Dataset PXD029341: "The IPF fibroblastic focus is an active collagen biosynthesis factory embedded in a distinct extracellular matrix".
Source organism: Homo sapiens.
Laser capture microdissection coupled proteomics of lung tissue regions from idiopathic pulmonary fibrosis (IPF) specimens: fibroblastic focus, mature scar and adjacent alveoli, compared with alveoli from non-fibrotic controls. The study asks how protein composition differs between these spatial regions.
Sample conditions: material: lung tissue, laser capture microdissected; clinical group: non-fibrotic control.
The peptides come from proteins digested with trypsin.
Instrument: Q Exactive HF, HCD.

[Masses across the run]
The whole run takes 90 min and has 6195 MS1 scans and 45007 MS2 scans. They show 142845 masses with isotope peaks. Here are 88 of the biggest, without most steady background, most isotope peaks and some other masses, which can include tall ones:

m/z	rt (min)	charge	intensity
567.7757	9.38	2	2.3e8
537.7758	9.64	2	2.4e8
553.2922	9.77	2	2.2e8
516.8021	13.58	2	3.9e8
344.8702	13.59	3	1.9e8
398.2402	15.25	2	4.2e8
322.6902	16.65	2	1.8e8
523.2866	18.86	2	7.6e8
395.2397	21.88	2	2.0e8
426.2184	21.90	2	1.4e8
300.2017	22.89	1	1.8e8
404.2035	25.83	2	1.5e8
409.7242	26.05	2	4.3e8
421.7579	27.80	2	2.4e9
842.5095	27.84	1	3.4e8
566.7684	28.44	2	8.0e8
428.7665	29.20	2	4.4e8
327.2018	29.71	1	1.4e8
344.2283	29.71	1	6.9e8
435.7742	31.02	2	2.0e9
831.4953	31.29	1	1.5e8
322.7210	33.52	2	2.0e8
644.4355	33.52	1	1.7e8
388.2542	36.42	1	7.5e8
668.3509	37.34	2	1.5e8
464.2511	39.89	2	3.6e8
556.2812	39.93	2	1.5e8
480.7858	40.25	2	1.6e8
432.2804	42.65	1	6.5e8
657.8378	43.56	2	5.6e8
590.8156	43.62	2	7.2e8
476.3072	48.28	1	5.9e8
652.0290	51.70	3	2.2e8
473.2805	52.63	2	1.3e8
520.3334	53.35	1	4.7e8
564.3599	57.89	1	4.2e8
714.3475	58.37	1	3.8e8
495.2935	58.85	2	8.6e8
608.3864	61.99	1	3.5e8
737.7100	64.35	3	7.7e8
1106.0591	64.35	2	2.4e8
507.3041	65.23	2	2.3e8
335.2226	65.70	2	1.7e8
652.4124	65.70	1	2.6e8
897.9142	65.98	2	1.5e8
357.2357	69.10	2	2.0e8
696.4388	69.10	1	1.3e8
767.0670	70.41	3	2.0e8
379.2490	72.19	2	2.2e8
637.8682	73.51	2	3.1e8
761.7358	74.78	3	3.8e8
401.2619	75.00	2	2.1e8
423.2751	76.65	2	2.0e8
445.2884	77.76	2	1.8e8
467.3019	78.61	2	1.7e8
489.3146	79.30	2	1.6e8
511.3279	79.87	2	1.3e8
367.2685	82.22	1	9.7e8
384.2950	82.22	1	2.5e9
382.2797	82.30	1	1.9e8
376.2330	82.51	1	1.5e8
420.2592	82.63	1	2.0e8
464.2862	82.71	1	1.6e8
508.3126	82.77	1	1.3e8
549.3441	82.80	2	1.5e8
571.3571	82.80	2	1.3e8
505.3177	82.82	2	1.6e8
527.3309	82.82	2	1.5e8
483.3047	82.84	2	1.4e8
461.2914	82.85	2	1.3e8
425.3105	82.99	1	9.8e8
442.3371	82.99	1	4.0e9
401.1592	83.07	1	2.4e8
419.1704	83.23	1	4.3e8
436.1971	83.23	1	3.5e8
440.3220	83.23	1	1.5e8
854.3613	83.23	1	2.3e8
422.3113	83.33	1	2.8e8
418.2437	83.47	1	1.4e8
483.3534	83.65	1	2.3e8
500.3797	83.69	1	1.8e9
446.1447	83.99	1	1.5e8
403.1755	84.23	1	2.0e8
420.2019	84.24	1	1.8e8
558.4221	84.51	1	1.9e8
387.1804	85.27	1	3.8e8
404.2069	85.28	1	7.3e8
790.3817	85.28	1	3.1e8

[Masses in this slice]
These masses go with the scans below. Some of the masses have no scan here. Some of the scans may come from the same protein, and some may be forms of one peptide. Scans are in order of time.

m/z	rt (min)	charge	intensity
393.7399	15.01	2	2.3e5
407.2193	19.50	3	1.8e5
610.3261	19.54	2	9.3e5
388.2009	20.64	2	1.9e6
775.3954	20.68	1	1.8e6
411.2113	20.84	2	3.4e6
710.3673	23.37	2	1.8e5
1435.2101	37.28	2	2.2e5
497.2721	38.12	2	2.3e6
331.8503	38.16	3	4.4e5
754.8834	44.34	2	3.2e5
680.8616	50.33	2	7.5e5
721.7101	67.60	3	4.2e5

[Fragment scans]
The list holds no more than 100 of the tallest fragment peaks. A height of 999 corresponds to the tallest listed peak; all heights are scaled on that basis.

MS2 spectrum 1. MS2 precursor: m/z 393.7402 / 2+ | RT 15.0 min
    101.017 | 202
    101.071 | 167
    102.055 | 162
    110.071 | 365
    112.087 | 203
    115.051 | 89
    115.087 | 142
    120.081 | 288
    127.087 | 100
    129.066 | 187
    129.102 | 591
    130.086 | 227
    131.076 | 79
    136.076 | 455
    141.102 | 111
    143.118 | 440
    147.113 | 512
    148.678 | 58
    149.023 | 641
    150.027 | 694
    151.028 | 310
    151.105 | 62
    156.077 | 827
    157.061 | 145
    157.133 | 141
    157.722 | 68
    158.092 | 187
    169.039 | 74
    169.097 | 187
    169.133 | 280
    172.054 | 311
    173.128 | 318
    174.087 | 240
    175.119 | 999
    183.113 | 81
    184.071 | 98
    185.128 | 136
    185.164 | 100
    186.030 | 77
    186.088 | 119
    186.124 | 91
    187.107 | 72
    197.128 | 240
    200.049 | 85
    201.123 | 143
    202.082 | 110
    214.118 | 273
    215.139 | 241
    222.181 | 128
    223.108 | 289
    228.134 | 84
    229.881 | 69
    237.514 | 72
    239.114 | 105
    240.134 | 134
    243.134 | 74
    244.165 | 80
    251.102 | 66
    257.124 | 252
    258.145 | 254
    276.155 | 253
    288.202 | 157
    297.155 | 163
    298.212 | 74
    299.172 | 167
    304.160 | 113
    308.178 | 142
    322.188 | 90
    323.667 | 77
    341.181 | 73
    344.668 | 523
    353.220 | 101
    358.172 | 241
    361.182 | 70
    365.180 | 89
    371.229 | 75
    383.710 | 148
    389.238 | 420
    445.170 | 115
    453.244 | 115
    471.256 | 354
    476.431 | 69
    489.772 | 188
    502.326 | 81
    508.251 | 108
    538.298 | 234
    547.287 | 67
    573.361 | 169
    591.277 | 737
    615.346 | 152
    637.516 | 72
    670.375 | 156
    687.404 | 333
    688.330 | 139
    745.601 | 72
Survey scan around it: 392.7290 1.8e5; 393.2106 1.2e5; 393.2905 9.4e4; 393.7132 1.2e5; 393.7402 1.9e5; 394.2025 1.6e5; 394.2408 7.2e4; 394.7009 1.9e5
Ion assignments: 147.11 -> y1 +K, 276.16 -> y2 +E, 389.24 -> y3 +L, 502.33 -> y4 +I, 573.36 -> y5 +A, 687.40 -> y6 +N, 214.12 -> b2 +VN, 129.10 -> y1-H2O, 130.09 -> y1-NH3, 258.15 -> y2-H2O, 371.23 -> y3-H2O, 670.38 -> y6-NH3, 186.12 -> a2, 102.06 -> Imm-E
Suggested sequence: VNAILEK
Confidence in the match: strong
Not ruled out: none found

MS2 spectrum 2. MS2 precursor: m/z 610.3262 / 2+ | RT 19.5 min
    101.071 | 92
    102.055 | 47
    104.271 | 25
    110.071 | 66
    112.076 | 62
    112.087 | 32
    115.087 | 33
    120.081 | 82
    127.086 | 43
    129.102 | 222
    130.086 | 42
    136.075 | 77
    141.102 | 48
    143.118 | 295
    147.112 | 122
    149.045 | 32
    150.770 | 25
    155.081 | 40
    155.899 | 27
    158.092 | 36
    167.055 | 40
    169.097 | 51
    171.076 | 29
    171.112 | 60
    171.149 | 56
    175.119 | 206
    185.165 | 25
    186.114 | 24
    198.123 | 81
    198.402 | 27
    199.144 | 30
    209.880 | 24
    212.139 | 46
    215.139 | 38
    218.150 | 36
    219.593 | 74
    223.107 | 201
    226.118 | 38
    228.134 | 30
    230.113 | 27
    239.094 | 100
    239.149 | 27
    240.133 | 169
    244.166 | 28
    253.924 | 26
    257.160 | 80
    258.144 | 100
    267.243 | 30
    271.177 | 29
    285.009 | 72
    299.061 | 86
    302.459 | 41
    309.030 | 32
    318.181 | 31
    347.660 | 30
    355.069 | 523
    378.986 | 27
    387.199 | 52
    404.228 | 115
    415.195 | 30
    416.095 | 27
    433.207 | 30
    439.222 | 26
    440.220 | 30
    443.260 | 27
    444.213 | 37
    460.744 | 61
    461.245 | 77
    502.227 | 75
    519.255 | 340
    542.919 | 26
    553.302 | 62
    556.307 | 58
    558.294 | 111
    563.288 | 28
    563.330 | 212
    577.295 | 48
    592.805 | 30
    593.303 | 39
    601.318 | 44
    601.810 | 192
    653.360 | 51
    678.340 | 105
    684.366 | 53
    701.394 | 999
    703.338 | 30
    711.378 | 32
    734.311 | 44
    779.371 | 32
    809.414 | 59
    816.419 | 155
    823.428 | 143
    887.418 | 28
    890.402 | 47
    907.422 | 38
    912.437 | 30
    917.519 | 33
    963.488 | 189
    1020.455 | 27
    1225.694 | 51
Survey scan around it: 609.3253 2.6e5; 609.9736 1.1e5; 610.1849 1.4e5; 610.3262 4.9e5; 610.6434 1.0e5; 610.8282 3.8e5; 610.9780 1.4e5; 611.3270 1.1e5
Ion assignments: 175.12 -> y1 +R, 701.39 -> y6, 963.49 -> y8 +FD, 553.30 -> y9++ +K(+14.02), 257.16 -> b2 +NK(+14.02), 404.23 -> b3 +F, 519.26 -> b4 +D, 703.34 -> b6 +PS, 816.42 -> b7 +L, 158.09 -> y1-NH3, 684.37 -> y6-NH3, 239.15 -> b2-H2O, 240.13 -> b2-NH3, 387.20 -> b3-NH3, 502.23 -> b4-NH3, 601.32 -> prec-H2O++, 601.81 -> prec-NH3++, 101.07 -> Imm-Q, 112.09 -> Imm-R-NH3, 120.08 -> Imm-F
Suggested sequence: NK(+14.02)FDPSLTQR
Confidence in the match: strong
Not ruled out: none found

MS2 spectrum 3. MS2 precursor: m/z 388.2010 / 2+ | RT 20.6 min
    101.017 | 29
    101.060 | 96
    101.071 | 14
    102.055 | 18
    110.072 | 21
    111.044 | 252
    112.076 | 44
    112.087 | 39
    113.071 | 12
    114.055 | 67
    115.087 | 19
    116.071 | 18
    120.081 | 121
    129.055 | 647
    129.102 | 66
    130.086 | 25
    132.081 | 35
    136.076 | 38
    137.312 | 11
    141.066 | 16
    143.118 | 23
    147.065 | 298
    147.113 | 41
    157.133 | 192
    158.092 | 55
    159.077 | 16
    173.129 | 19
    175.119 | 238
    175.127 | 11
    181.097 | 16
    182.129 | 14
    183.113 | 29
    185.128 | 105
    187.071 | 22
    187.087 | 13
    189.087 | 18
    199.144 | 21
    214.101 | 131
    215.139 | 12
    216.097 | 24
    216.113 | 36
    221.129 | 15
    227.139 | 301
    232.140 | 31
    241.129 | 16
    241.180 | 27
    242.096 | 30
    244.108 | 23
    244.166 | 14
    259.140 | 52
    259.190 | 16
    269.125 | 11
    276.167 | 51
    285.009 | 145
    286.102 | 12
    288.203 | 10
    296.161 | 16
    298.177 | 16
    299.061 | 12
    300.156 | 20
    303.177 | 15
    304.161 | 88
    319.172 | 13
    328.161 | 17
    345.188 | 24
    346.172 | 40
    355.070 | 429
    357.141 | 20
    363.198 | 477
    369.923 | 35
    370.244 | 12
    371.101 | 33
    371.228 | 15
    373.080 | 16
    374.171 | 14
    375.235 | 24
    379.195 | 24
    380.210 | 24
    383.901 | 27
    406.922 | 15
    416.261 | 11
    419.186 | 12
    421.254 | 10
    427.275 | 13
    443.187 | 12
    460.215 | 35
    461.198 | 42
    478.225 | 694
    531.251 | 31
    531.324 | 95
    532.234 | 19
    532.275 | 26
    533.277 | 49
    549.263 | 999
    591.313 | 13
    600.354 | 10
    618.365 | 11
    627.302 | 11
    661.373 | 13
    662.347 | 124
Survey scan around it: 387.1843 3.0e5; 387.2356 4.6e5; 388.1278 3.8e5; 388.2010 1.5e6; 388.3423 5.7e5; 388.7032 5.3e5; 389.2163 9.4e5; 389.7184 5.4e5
Ion assignments: 175.12 -> y1 +R, 276.17 -> y2 +T, 363.20 -> y3 +S, 478.23 -> y4 +D, 549.26 -> y5 +A, 662.35 -> y6 +L, 114.06 -> b1 +(+42.01)-A, 227.14 -> b2 +L, 298.18 -> b3 +A, 158.09 -> y1-NH3, 259.14 -> y2-NH3, 345.19 -> y3-H2O, 346.17 -> y3-NH3, 460.22 -> y4-H2O, 461.20 -> y4-NH3, 531.25 -> y5-H2O, 532.23 -> y5-NH3, 199.14 -> a2, 379.20 -> prec-H2O++, 157.13 -> internal-LA-CO, 159.08 -> internal-AD-CO, 185.13 -> internal-LA, 187.07 -> internal-AD, 189.09 -> internal-ST, 300.16 -> internal-LAD, 112.09 -> Imm-R-NH3
Suggested sequence: (+42.01)-ALADSTR
Confidence in the match: very strong
Not ruled out: none found

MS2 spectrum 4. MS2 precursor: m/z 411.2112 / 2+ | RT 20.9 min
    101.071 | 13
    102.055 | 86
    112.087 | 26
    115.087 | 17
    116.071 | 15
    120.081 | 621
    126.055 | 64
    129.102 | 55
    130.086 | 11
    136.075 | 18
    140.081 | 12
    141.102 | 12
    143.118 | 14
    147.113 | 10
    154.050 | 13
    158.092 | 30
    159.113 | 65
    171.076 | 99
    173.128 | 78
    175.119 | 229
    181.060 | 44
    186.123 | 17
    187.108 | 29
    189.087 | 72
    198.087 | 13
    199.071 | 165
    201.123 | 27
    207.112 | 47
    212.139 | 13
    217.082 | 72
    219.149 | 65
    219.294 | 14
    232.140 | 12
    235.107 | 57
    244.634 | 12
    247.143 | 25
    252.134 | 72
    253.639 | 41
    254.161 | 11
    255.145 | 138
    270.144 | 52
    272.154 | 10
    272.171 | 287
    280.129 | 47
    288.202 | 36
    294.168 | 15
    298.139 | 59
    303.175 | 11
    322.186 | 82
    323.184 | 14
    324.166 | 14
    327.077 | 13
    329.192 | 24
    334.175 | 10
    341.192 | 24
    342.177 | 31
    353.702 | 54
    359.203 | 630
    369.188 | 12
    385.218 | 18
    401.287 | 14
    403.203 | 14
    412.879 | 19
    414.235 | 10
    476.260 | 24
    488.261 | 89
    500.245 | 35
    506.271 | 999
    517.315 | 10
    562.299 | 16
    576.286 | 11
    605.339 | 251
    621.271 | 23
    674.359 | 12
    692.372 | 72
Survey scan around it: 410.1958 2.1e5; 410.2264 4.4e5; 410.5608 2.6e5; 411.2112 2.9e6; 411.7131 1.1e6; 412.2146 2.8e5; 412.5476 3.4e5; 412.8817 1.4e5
Ion assignments: 175.12 -> y1 +R, 272.17 -> y2 +P, 359.20 -> y3 +S, 506.27 -> y4 +F, 253.64 -> y4++, 605.34 -> y5 +V, 303.18 -> y5++, 692.37 -> y6 +S, 217.08 -> b2 +ES, 158.09 -> y1-NH3, 254.16 -> y2-H2O, 255.15 -> y2-NH3, 341.19 -> y3-H2O, 342.18 -> y3-NH3, 488.26 -> y4-H2O, 244.63 -> y4-H2O++, 294.17 -> y5-H2O++, 674.36 -> y6-H2O, 199.07 -> b2-H2O, 298.14 -> b3-H2O, 102.06 -> a1, 189.09 -> a2, 159.11 -> internal-SV-CO, 187.11 -> internal-SV, 207.11 -> internal-FS-CO, 219.15 -> internal-VF-CO, 235.11 -> internal-FS, 247.14 -> internal-VF, 334.18 -> internal-SVF, 112.09 -> Imm-R-NH3, 120.08 -> Imm-F
Suggested sequence: ESVFSPR
Confidence in the match: very strong
Not ruled out: none found

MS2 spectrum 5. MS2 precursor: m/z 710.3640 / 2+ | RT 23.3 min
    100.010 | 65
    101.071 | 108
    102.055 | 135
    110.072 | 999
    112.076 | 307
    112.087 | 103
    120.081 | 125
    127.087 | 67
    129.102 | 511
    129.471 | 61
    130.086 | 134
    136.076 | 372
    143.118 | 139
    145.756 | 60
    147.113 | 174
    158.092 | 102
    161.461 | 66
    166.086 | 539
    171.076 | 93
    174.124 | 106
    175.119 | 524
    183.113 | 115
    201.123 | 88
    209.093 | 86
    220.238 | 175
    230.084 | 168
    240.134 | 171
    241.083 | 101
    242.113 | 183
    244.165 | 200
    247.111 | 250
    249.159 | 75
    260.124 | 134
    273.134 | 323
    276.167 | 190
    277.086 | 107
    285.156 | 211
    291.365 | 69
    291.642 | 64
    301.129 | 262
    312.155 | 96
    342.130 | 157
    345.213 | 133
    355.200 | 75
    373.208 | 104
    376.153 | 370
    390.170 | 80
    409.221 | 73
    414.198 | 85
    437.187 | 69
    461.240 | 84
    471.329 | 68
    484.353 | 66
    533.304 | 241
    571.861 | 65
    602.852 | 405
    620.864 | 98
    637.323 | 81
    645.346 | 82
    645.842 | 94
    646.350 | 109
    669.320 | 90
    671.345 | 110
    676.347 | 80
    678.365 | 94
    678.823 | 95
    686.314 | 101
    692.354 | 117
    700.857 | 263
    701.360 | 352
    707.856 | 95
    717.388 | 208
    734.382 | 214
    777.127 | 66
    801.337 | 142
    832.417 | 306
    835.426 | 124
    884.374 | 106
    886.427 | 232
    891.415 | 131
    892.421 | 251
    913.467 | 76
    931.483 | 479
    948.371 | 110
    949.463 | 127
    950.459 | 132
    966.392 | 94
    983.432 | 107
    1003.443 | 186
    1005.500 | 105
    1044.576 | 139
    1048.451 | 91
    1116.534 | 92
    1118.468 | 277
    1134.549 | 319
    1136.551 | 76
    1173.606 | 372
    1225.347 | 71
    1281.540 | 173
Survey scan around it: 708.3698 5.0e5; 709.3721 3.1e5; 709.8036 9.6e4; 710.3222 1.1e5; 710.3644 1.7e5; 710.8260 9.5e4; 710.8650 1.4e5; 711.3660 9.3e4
Ion assignments: 175.12 -> y1 +R, 646.35 -> y5, 717.39 -> y6 +A, 832.42 -> y7 +D, 931.48 -> y8 +V, 1044.58 -> y9 +I, 1173.61 -> y10 +E, 247.11 -> b2 +VM(+15.99), 376.15 -> b3 +E, 158.09 -> y1-NH3, 913.47 -> y8-H2O, 183.11 -> b2-CH4SO, 312.16 -> b3-CH4SO, 678.37 -> prec-CH4SO++, 701.36 -> prec-H2O++, 102.06 -> Imm-E, 112.09 -> Imm-R-NH3
Suggested sequence: VM(+15.99)EIVDADEKVR
Confidence in the match: very strong
Not ruled out: none found

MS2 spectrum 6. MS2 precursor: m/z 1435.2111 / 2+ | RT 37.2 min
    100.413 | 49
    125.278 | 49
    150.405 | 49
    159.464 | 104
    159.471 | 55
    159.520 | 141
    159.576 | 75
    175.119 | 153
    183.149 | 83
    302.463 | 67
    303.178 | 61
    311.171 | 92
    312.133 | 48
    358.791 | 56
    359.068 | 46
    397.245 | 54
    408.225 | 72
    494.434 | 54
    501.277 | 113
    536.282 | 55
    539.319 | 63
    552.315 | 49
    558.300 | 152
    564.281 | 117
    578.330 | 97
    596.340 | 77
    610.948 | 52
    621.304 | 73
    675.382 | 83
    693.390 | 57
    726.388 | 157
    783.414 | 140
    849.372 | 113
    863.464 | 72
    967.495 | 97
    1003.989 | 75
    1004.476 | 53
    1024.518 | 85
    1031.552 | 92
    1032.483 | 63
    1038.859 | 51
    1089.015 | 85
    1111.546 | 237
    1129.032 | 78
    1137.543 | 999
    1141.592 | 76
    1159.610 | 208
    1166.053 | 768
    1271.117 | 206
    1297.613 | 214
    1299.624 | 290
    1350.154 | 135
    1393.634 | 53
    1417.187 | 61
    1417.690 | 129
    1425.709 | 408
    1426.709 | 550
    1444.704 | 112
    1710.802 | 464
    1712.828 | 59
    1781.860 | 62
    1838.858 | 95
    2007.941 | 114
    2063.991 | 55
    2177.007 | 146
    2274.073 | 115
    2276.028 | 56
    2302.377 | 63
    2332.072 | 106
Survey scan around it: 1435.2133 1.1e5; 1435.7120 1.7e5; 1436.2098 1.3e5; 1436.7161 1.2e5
Ion assignments: no assignments
Suggested sequence: unidentified

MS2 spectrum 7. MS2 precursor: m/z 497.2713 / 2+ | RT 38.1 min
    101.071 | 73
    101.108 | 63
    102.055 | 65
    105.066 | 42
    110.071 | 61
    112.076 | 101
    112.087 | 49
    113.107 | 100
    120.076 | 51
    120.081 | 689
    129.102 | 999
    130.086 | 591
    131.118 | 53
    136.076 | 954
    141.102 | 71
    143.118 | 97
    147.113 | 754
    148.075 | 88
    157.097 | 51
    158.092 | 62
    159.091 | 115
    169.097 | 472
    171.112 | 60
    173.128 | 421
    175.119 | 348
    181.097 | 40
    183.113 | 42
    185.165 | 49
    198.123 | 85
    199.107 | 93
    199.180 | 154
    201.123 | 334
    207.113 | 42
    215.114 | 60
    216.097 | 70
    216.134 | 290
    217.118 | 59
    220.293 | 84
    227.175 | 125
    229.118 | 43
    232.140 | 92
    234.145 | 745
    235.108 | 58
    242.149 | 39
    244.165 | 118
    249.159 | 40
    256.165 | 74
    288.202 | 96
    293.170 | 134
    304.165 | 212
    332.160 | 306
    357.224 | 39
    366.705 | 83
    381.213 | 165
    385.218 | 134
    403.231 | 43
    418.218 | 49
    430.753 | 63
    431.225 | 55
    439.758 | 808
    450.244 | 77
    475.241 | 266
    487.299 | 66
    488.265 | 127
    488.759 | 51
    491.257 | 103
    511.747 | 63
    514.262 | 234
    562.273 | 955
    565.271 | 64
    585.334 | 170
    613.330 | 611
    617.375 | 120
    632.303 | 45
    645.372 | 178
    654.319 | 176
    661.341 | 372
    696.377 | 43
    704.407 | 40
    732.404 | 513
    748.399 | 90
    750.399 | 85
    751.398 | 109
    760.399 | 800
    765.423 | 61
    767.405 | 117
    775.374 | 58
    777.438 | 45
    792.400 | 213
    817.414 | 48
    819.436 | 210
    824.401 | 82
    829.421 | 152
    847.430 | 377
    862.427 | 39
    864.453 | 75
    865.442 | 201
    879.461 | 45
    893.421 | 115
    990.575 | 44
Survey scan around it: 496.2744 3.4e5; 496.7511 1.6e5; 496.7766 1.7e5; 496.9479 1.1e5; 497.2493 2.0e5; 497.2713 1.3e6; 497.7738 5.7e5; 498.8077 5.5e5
Ion assignments: 147.11 -> y1 +K, 234.15 -> y2 +S, 381.21 -> y3 +F, 765.42 -> y6 +REV, 439.76 -> y7++ +L, 229.12 -> b2 +DL, 385.22 -> b3 +R, 514.26 -> b4 +E, 613.33 -> b5 +V, 760.40 -> b6 +F, 847.43 -> b7 +S, 129.10 -> y1-H2O, 130.09 -> y1-NH3, 216.13 -> y2-H2O, 217.12 -> y2-NH3, 748.40 -> y6-NH3, 430.75 -> y7-H2O++, 829.42 -> b7-H2O, 201.12 -> a2, 357.22 -> a3, 585.33 -> a5, 732.40 -> a6, 819.44 -> a7, 488.27 -> prec-H2O++, 488.76 -> prec-NH3++, 101.11 -> Imm-K, 102.06 -> Imm-E, 112.09 -> Imm-R-NH3, 120.08 -> Imm-F
Suggested sequence: DLREVFSK
Confidence in the match: very strong
Not ruled out: none found

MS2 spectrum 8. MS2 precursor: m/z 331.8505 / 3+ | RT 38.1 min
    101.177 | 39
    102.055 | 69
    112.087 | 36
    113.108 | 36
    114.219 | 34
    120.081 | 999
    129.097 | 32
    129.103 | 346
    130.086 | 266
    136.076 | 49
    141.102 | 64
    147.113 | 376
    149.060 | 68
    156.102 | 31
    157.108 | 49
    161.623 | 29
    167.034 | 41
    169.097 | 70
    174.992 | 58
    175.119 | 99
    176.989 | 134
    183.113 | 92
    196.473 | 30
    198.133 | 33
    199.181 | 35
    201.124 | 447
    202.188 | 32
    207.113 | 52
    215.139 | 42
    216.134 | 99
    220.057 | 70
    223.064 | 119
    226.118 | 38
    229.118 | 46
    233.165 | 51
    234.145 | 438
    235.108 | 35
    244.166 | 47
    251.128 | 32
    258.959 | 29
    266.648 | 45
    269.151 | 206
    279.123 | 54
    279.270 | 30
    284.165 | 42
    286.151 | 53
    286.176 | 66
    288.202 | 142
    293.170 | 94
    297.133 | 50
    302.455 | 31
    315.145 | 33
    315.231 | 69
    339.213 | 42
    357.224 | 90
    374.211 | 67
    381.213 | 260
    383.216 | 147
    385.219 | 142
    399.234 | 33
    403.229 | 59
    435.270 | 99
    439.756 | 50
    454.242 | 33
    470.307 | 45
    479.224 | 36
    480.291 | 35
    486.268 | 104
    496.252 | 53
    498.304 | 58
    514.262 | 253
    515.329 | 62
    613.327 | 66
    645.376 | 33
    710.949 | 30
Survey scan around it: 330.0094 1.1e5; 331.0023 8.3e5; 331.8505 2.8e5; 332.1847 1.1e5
Same neutral mass as scan 7, in a different charge state and at about the same time. Recurring here: scan 7's b2, b3, b4, b5, y1, y2, y3 and y7++.
Ion assignments: 147.11 -> y1 +K, 234.15 -> y2 +S, 381.21 -> y3 +F, 383.22 -> y6++ +REV, 439.76 -> y7++ +L, 229.12 -> b2 +DL, 385.22 -> b3 +R, 514.26 -> b4 +E, 613.33 -> b5 +V, 129.10 -> y1-H2O, 130.09 -> y1-NH3, 216.13 -> y2-H2O, 374.21 -> y6-H2O++, 496.25 -> b4-H2O, 201.12 -> a2, 357.22 -> a3, 486.27 -> a4, 207.11 -> internal-FS-CO, 235.11 -> internal-FS, 286.15 -> internal-RE, 399.23 -> internal-LRE, 498.30 -> internal-LREV, 102.06 -> Imm-E, 112.09 -> Imm-R-NH3, 120.08 -> Imm-F
Suggested sequence: DLREVFSK
Confidence in the match: very strong
Not ruled out: none found

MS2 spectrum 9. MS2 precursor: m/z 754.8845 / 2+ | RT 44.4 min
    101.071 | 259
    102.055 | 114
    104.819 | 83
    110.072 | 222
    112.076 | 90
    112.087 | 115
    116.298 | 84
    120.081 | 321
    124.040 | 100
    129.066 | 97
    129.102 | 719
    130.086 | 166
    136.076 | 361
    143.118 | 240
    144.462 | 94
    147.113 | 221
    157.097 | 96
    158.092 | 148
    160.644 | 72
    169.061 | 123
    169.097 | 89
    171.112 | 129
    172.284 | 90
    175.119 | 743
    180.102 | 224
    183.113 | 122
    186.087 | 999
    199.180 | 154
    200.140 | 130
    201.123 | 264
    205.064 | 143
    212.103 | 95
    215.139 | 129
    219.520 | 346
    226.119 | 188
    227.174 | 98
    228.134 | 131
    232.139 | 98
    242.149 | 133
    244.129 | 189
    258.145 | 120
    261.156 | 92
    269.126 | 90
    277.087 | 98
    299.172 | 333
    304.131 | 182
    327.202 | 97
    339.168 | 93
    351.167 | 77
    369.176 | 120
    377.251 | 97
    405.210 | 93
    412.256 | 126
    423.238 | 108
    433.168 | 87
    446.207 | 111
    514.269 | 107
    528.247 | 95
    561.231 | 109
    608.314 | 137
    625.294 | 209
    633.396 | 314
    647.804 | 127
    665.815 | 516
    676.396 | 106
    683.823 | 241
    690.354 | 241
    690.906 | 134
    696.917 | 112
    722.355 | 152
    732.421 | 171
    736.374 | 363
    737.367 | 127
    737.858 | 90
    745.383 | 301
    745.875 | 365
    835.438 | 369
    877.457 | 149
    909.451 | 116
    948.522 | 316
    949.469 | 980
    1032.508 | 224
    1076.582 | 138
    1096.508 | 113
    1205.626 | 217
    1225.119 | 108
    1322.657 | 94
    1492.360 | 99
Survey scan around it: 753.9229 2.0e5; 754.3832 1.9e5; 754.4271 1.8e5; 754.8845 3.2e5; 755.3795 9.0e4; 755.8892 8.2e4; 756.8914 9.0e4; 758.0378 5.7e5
Ion assignments: 175.12 -> y1 +R, 423.24 -> y3 +TF, 608.31 -> y5 +NA, 736.37 -> y6 +Q, 835.44 -> y7 +V, 948.52 -> y8 +L, 1076.58 -> y9 +Q, 1205.63 -> y10 +E, 157.10 -> b2 +VG, 304.13 -> b3 +M(+15.99), 433.17 -> b4 +E, 561.23 -> b5 +Q, 158.09 -> y1-NH3, 369.18 -> b4-CH4SO, 129.10 -> a2, 745.88 -> prec-H2O++, 101.07 -> Imm-Q, 102.06 -> Imm-E, 112.09 -> Imm-R-NH3, 120.08 -> Imm-F
Suggested sequence: VGM(+15.99)EQLVQNATFR
Confidence in the match: very strong
Not ruled out: none found

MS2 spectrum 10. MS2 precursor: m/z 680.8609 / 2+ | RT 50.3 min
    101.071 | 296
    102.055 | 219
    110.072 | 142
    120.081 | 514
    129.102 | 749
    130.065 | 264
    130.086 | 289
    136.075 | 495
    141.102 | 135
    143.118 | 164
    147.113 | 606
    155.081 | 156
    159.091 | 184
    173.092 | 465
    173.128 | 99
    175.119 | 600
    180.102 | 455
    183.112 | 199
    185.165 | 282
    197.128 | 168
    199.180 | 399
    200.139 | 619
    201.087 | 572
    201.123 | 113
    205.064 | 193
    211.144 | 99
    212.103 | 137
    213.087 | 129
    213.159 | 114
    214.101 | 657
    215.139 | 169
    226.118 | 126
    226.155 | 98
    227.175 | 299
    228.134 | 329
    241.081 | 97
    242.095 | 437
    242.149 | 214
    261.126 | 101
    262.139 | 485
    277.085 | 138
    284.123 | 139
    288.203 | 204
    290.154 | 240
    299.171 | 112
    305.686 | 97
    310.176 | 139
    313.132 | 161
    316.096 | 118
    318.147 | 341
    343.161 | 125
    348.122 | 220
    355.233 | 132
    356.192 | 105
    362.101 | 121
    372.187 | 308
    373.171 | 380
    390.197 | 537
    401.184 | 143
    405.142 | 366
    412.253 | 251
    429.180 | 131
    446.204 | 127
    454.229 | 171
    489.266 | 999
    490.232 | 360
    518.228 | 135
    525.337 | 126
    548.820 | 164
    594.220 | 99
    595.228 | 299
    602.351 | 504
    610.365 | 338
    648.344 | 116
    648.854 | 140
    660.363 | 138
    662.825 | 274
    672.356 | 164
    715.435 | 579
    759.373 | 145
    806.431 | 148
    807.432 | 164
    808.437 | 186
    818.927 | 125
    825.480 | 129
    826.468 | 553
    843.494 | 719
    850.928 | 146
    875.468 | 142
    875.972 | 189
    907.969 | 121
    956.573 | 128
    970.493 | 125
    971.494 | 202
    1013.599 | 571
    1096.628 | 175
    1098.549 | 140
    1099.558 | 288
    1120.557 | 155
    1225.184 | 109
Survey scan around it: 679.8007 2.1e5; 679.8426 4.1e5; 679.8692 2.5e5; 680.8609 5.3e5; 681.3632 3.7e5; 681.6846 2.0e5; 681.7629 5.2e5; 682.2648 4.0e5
Ion assignments: 147.11 -> y1 +K, 262.14 -> y2 +D, 390.20 -> y3 +Q, 489.27 -> y4 +V, 602.35 -> y5 +I, 715.44 -> y6 +L, 843.49 -> y7 +Q, 956.57 -> y8 +I, 1013.60 -> y9 +G, 201.09 -> b2 +AE, 348.12 -> b3 +M(+15.99), 405.14 -> b4 +G, 518.23 -> b5 +I, 759.37 -> b7 +QL, 129.10 -> y1-H2O, 130.09 -> y1-NH3, 372.19 -> y3-H2O, 373.17 -> y3-NH3, 825.48 -> y7-H2O, 826.47 -> y7-NH3, 1096.63 -> y10-CH4SO, 284.12 -> b3-CH4SO, 454.23 -> b5-CH4SO, 173.09 -> a2, 490.23 -> a5, 299.17 -> internal-GIQ, 318.15 -> internal-M(+15.99)GI, 343.16 -> internal-VQD, 355.23 -> internal-IQL, 412.25 -> internal-GIQL, 446.20 -> internal-M(+15.99)GIQ, 101.07 -> Imm-Q, 102.06 -> Imm-E
Suggested sequence: AEM(+15.99)GIQLIVQDK
Confidence in the match: very strong
Not ruled out: none found

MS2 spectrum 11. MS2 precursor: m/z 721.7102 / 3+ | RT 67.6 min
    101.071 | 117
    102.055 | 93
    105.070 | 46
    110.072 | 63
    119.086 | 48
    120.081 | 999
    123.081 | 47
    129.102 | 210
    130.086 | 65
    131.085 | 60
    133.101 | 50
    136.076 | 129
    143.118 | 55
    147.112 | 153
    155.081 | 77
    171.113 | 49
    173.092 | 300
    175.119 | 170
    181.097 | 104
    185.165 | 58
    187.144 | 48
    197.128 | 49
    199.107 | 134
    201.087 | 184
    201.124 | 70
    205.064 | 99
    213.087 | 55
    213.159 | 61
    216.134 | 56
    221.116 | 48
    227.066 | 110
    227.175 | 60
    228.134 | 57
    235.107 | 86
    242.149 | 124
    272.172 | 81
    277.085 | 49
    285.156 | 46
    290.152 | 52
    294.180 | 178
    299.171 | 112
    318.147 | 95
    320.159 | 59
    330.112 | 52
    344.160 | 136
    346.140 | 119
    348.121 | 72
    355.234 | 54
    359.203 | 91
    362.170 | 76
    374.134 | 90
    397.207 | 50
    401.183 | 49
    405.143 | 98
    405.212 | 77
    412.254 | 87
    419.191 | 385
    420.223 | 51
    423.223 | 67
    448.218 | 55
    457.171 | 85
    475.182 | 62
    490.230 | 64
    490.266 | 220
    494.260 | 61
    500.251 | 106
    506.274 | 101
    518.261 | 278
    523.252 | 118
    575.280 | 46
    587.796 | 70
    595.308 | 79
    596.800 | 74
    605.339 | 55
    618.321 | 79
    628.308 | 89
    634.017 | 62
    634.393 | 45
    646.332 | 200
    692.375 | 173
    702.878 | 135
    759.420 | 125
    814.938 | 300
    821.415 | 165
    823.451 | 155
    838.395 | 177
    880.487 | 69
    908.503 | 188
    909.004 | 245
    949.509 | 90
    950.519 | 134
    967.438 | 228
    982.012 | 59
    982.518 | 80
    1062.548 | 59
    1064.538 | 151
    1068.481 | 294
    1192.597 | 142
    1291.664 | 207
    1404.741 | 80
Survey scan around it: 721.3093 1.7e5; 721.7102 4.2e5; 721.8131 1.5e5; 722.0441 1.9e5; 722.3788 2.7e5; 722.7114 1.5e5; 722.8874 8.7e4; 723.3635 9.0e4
Compared with scan 10, this peptide measures about 802.40 Da heavier. Recurring here: that scan's b2, b3 and b4. Shifted by that mass: that scan's y1 to 949.51 (y8 here), y2 to 1064.54 (y9 here), y3 to 1192.60 (y10 here), y4 to 1291.66 (y11 here), y5 to 1404.74 (y12 here).
Ion assignments: 175.12 -> y1 +R, 272.17 -> y2 +P, 359.20 -> y3 +S, 506.27 -> y4 +F, 605.34 -> y5 +V, 692.38 -> y6 +S, 821.42 -> y7 +E, 949.51 -> y8 +K, 1064.54 -> y9 +D, 1192.60 -> y10 +Q, 596.80 -> y10++, 1291.66 -> y11 +V, 646.33 -> y11++, 1404.74 -> y12 +I, 702.88 -> y12++, 759.42 -> y13++ +L, 823.45 -> y14++ +Q, 908.50 -> y16++ +GI, 982.01 -> y17++ +M(+15.99), 201.09 -> b2 +AE, 348.12 -> b3 +M(+15.99), 405.14 -> b4 +G, 587.80 -> y10-H2O++, 814.94 -> y14-NH3++, 330.11 -> b3-H2O, 173.09 -> a2, 299.17 -> internal-GIQ, 318.15 -> internal-M(+15.99)GI, 355.23 -> internal-IQL, 412.25 -> internal-GIQL, 101.07 -> Imm-Q, 102.06 -> Imm-E, 120.08 -> Imm-F, 909.00 -> y16++ isotope, 982.52 -> y17++ isotope
Suggested sequence: AEM(+15.99)GIQLIVQDKESVFSPR
Confidence in the match: very strong
Not ruled out: none found

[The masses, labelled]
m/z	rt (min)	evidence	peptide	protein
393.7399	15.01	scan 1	VNAILEK	FHOD1
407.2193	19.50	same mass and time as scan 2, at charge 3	NK(+14.02)FDPSLTQR	SERPINF2
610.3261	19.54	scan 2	NK(+14.02)FDPSLTQR	SERPINF2
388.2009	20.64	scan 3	(+42.01)-ALADSTR	KCTD12
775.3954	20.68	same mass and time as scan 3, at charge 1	(+42.01)-ALADSTR	KCTD12
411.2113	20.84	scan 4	ESVFSPR	LAMP3
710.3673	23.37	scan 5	VM(+15.99)EIVDADEKVR	SUPT16H
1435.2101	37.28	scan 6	unknown	-
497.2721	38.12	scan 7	DLREVFSK	TRA2B
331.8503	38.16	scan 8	DLREVFSK	TRA2B
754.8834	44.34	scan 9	VGM(+15.99)EQLVQNATFR	FHOD1
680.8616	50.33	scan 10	AEM(+15.99)GIQLIVQDK	LAMP3
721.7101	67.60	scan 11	AEM(+15.99)GIQLIVQDKESVFSPR	LAMP3

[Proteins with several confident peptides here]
- Scans 1 and 9: 2 peptides of FH1/FH2 domain-containing protein 1 (FHOD1, Q9Y613). These scans cover residues 120-126 and 806-818 of its 1164 residues.
- Scans 4, 10 and 11: 3 peptides of Lysosome-associated membrane glycoprotein 3 (LAMP3, Q9UQV4). These scans cover residues 240-258 of its 416 residues.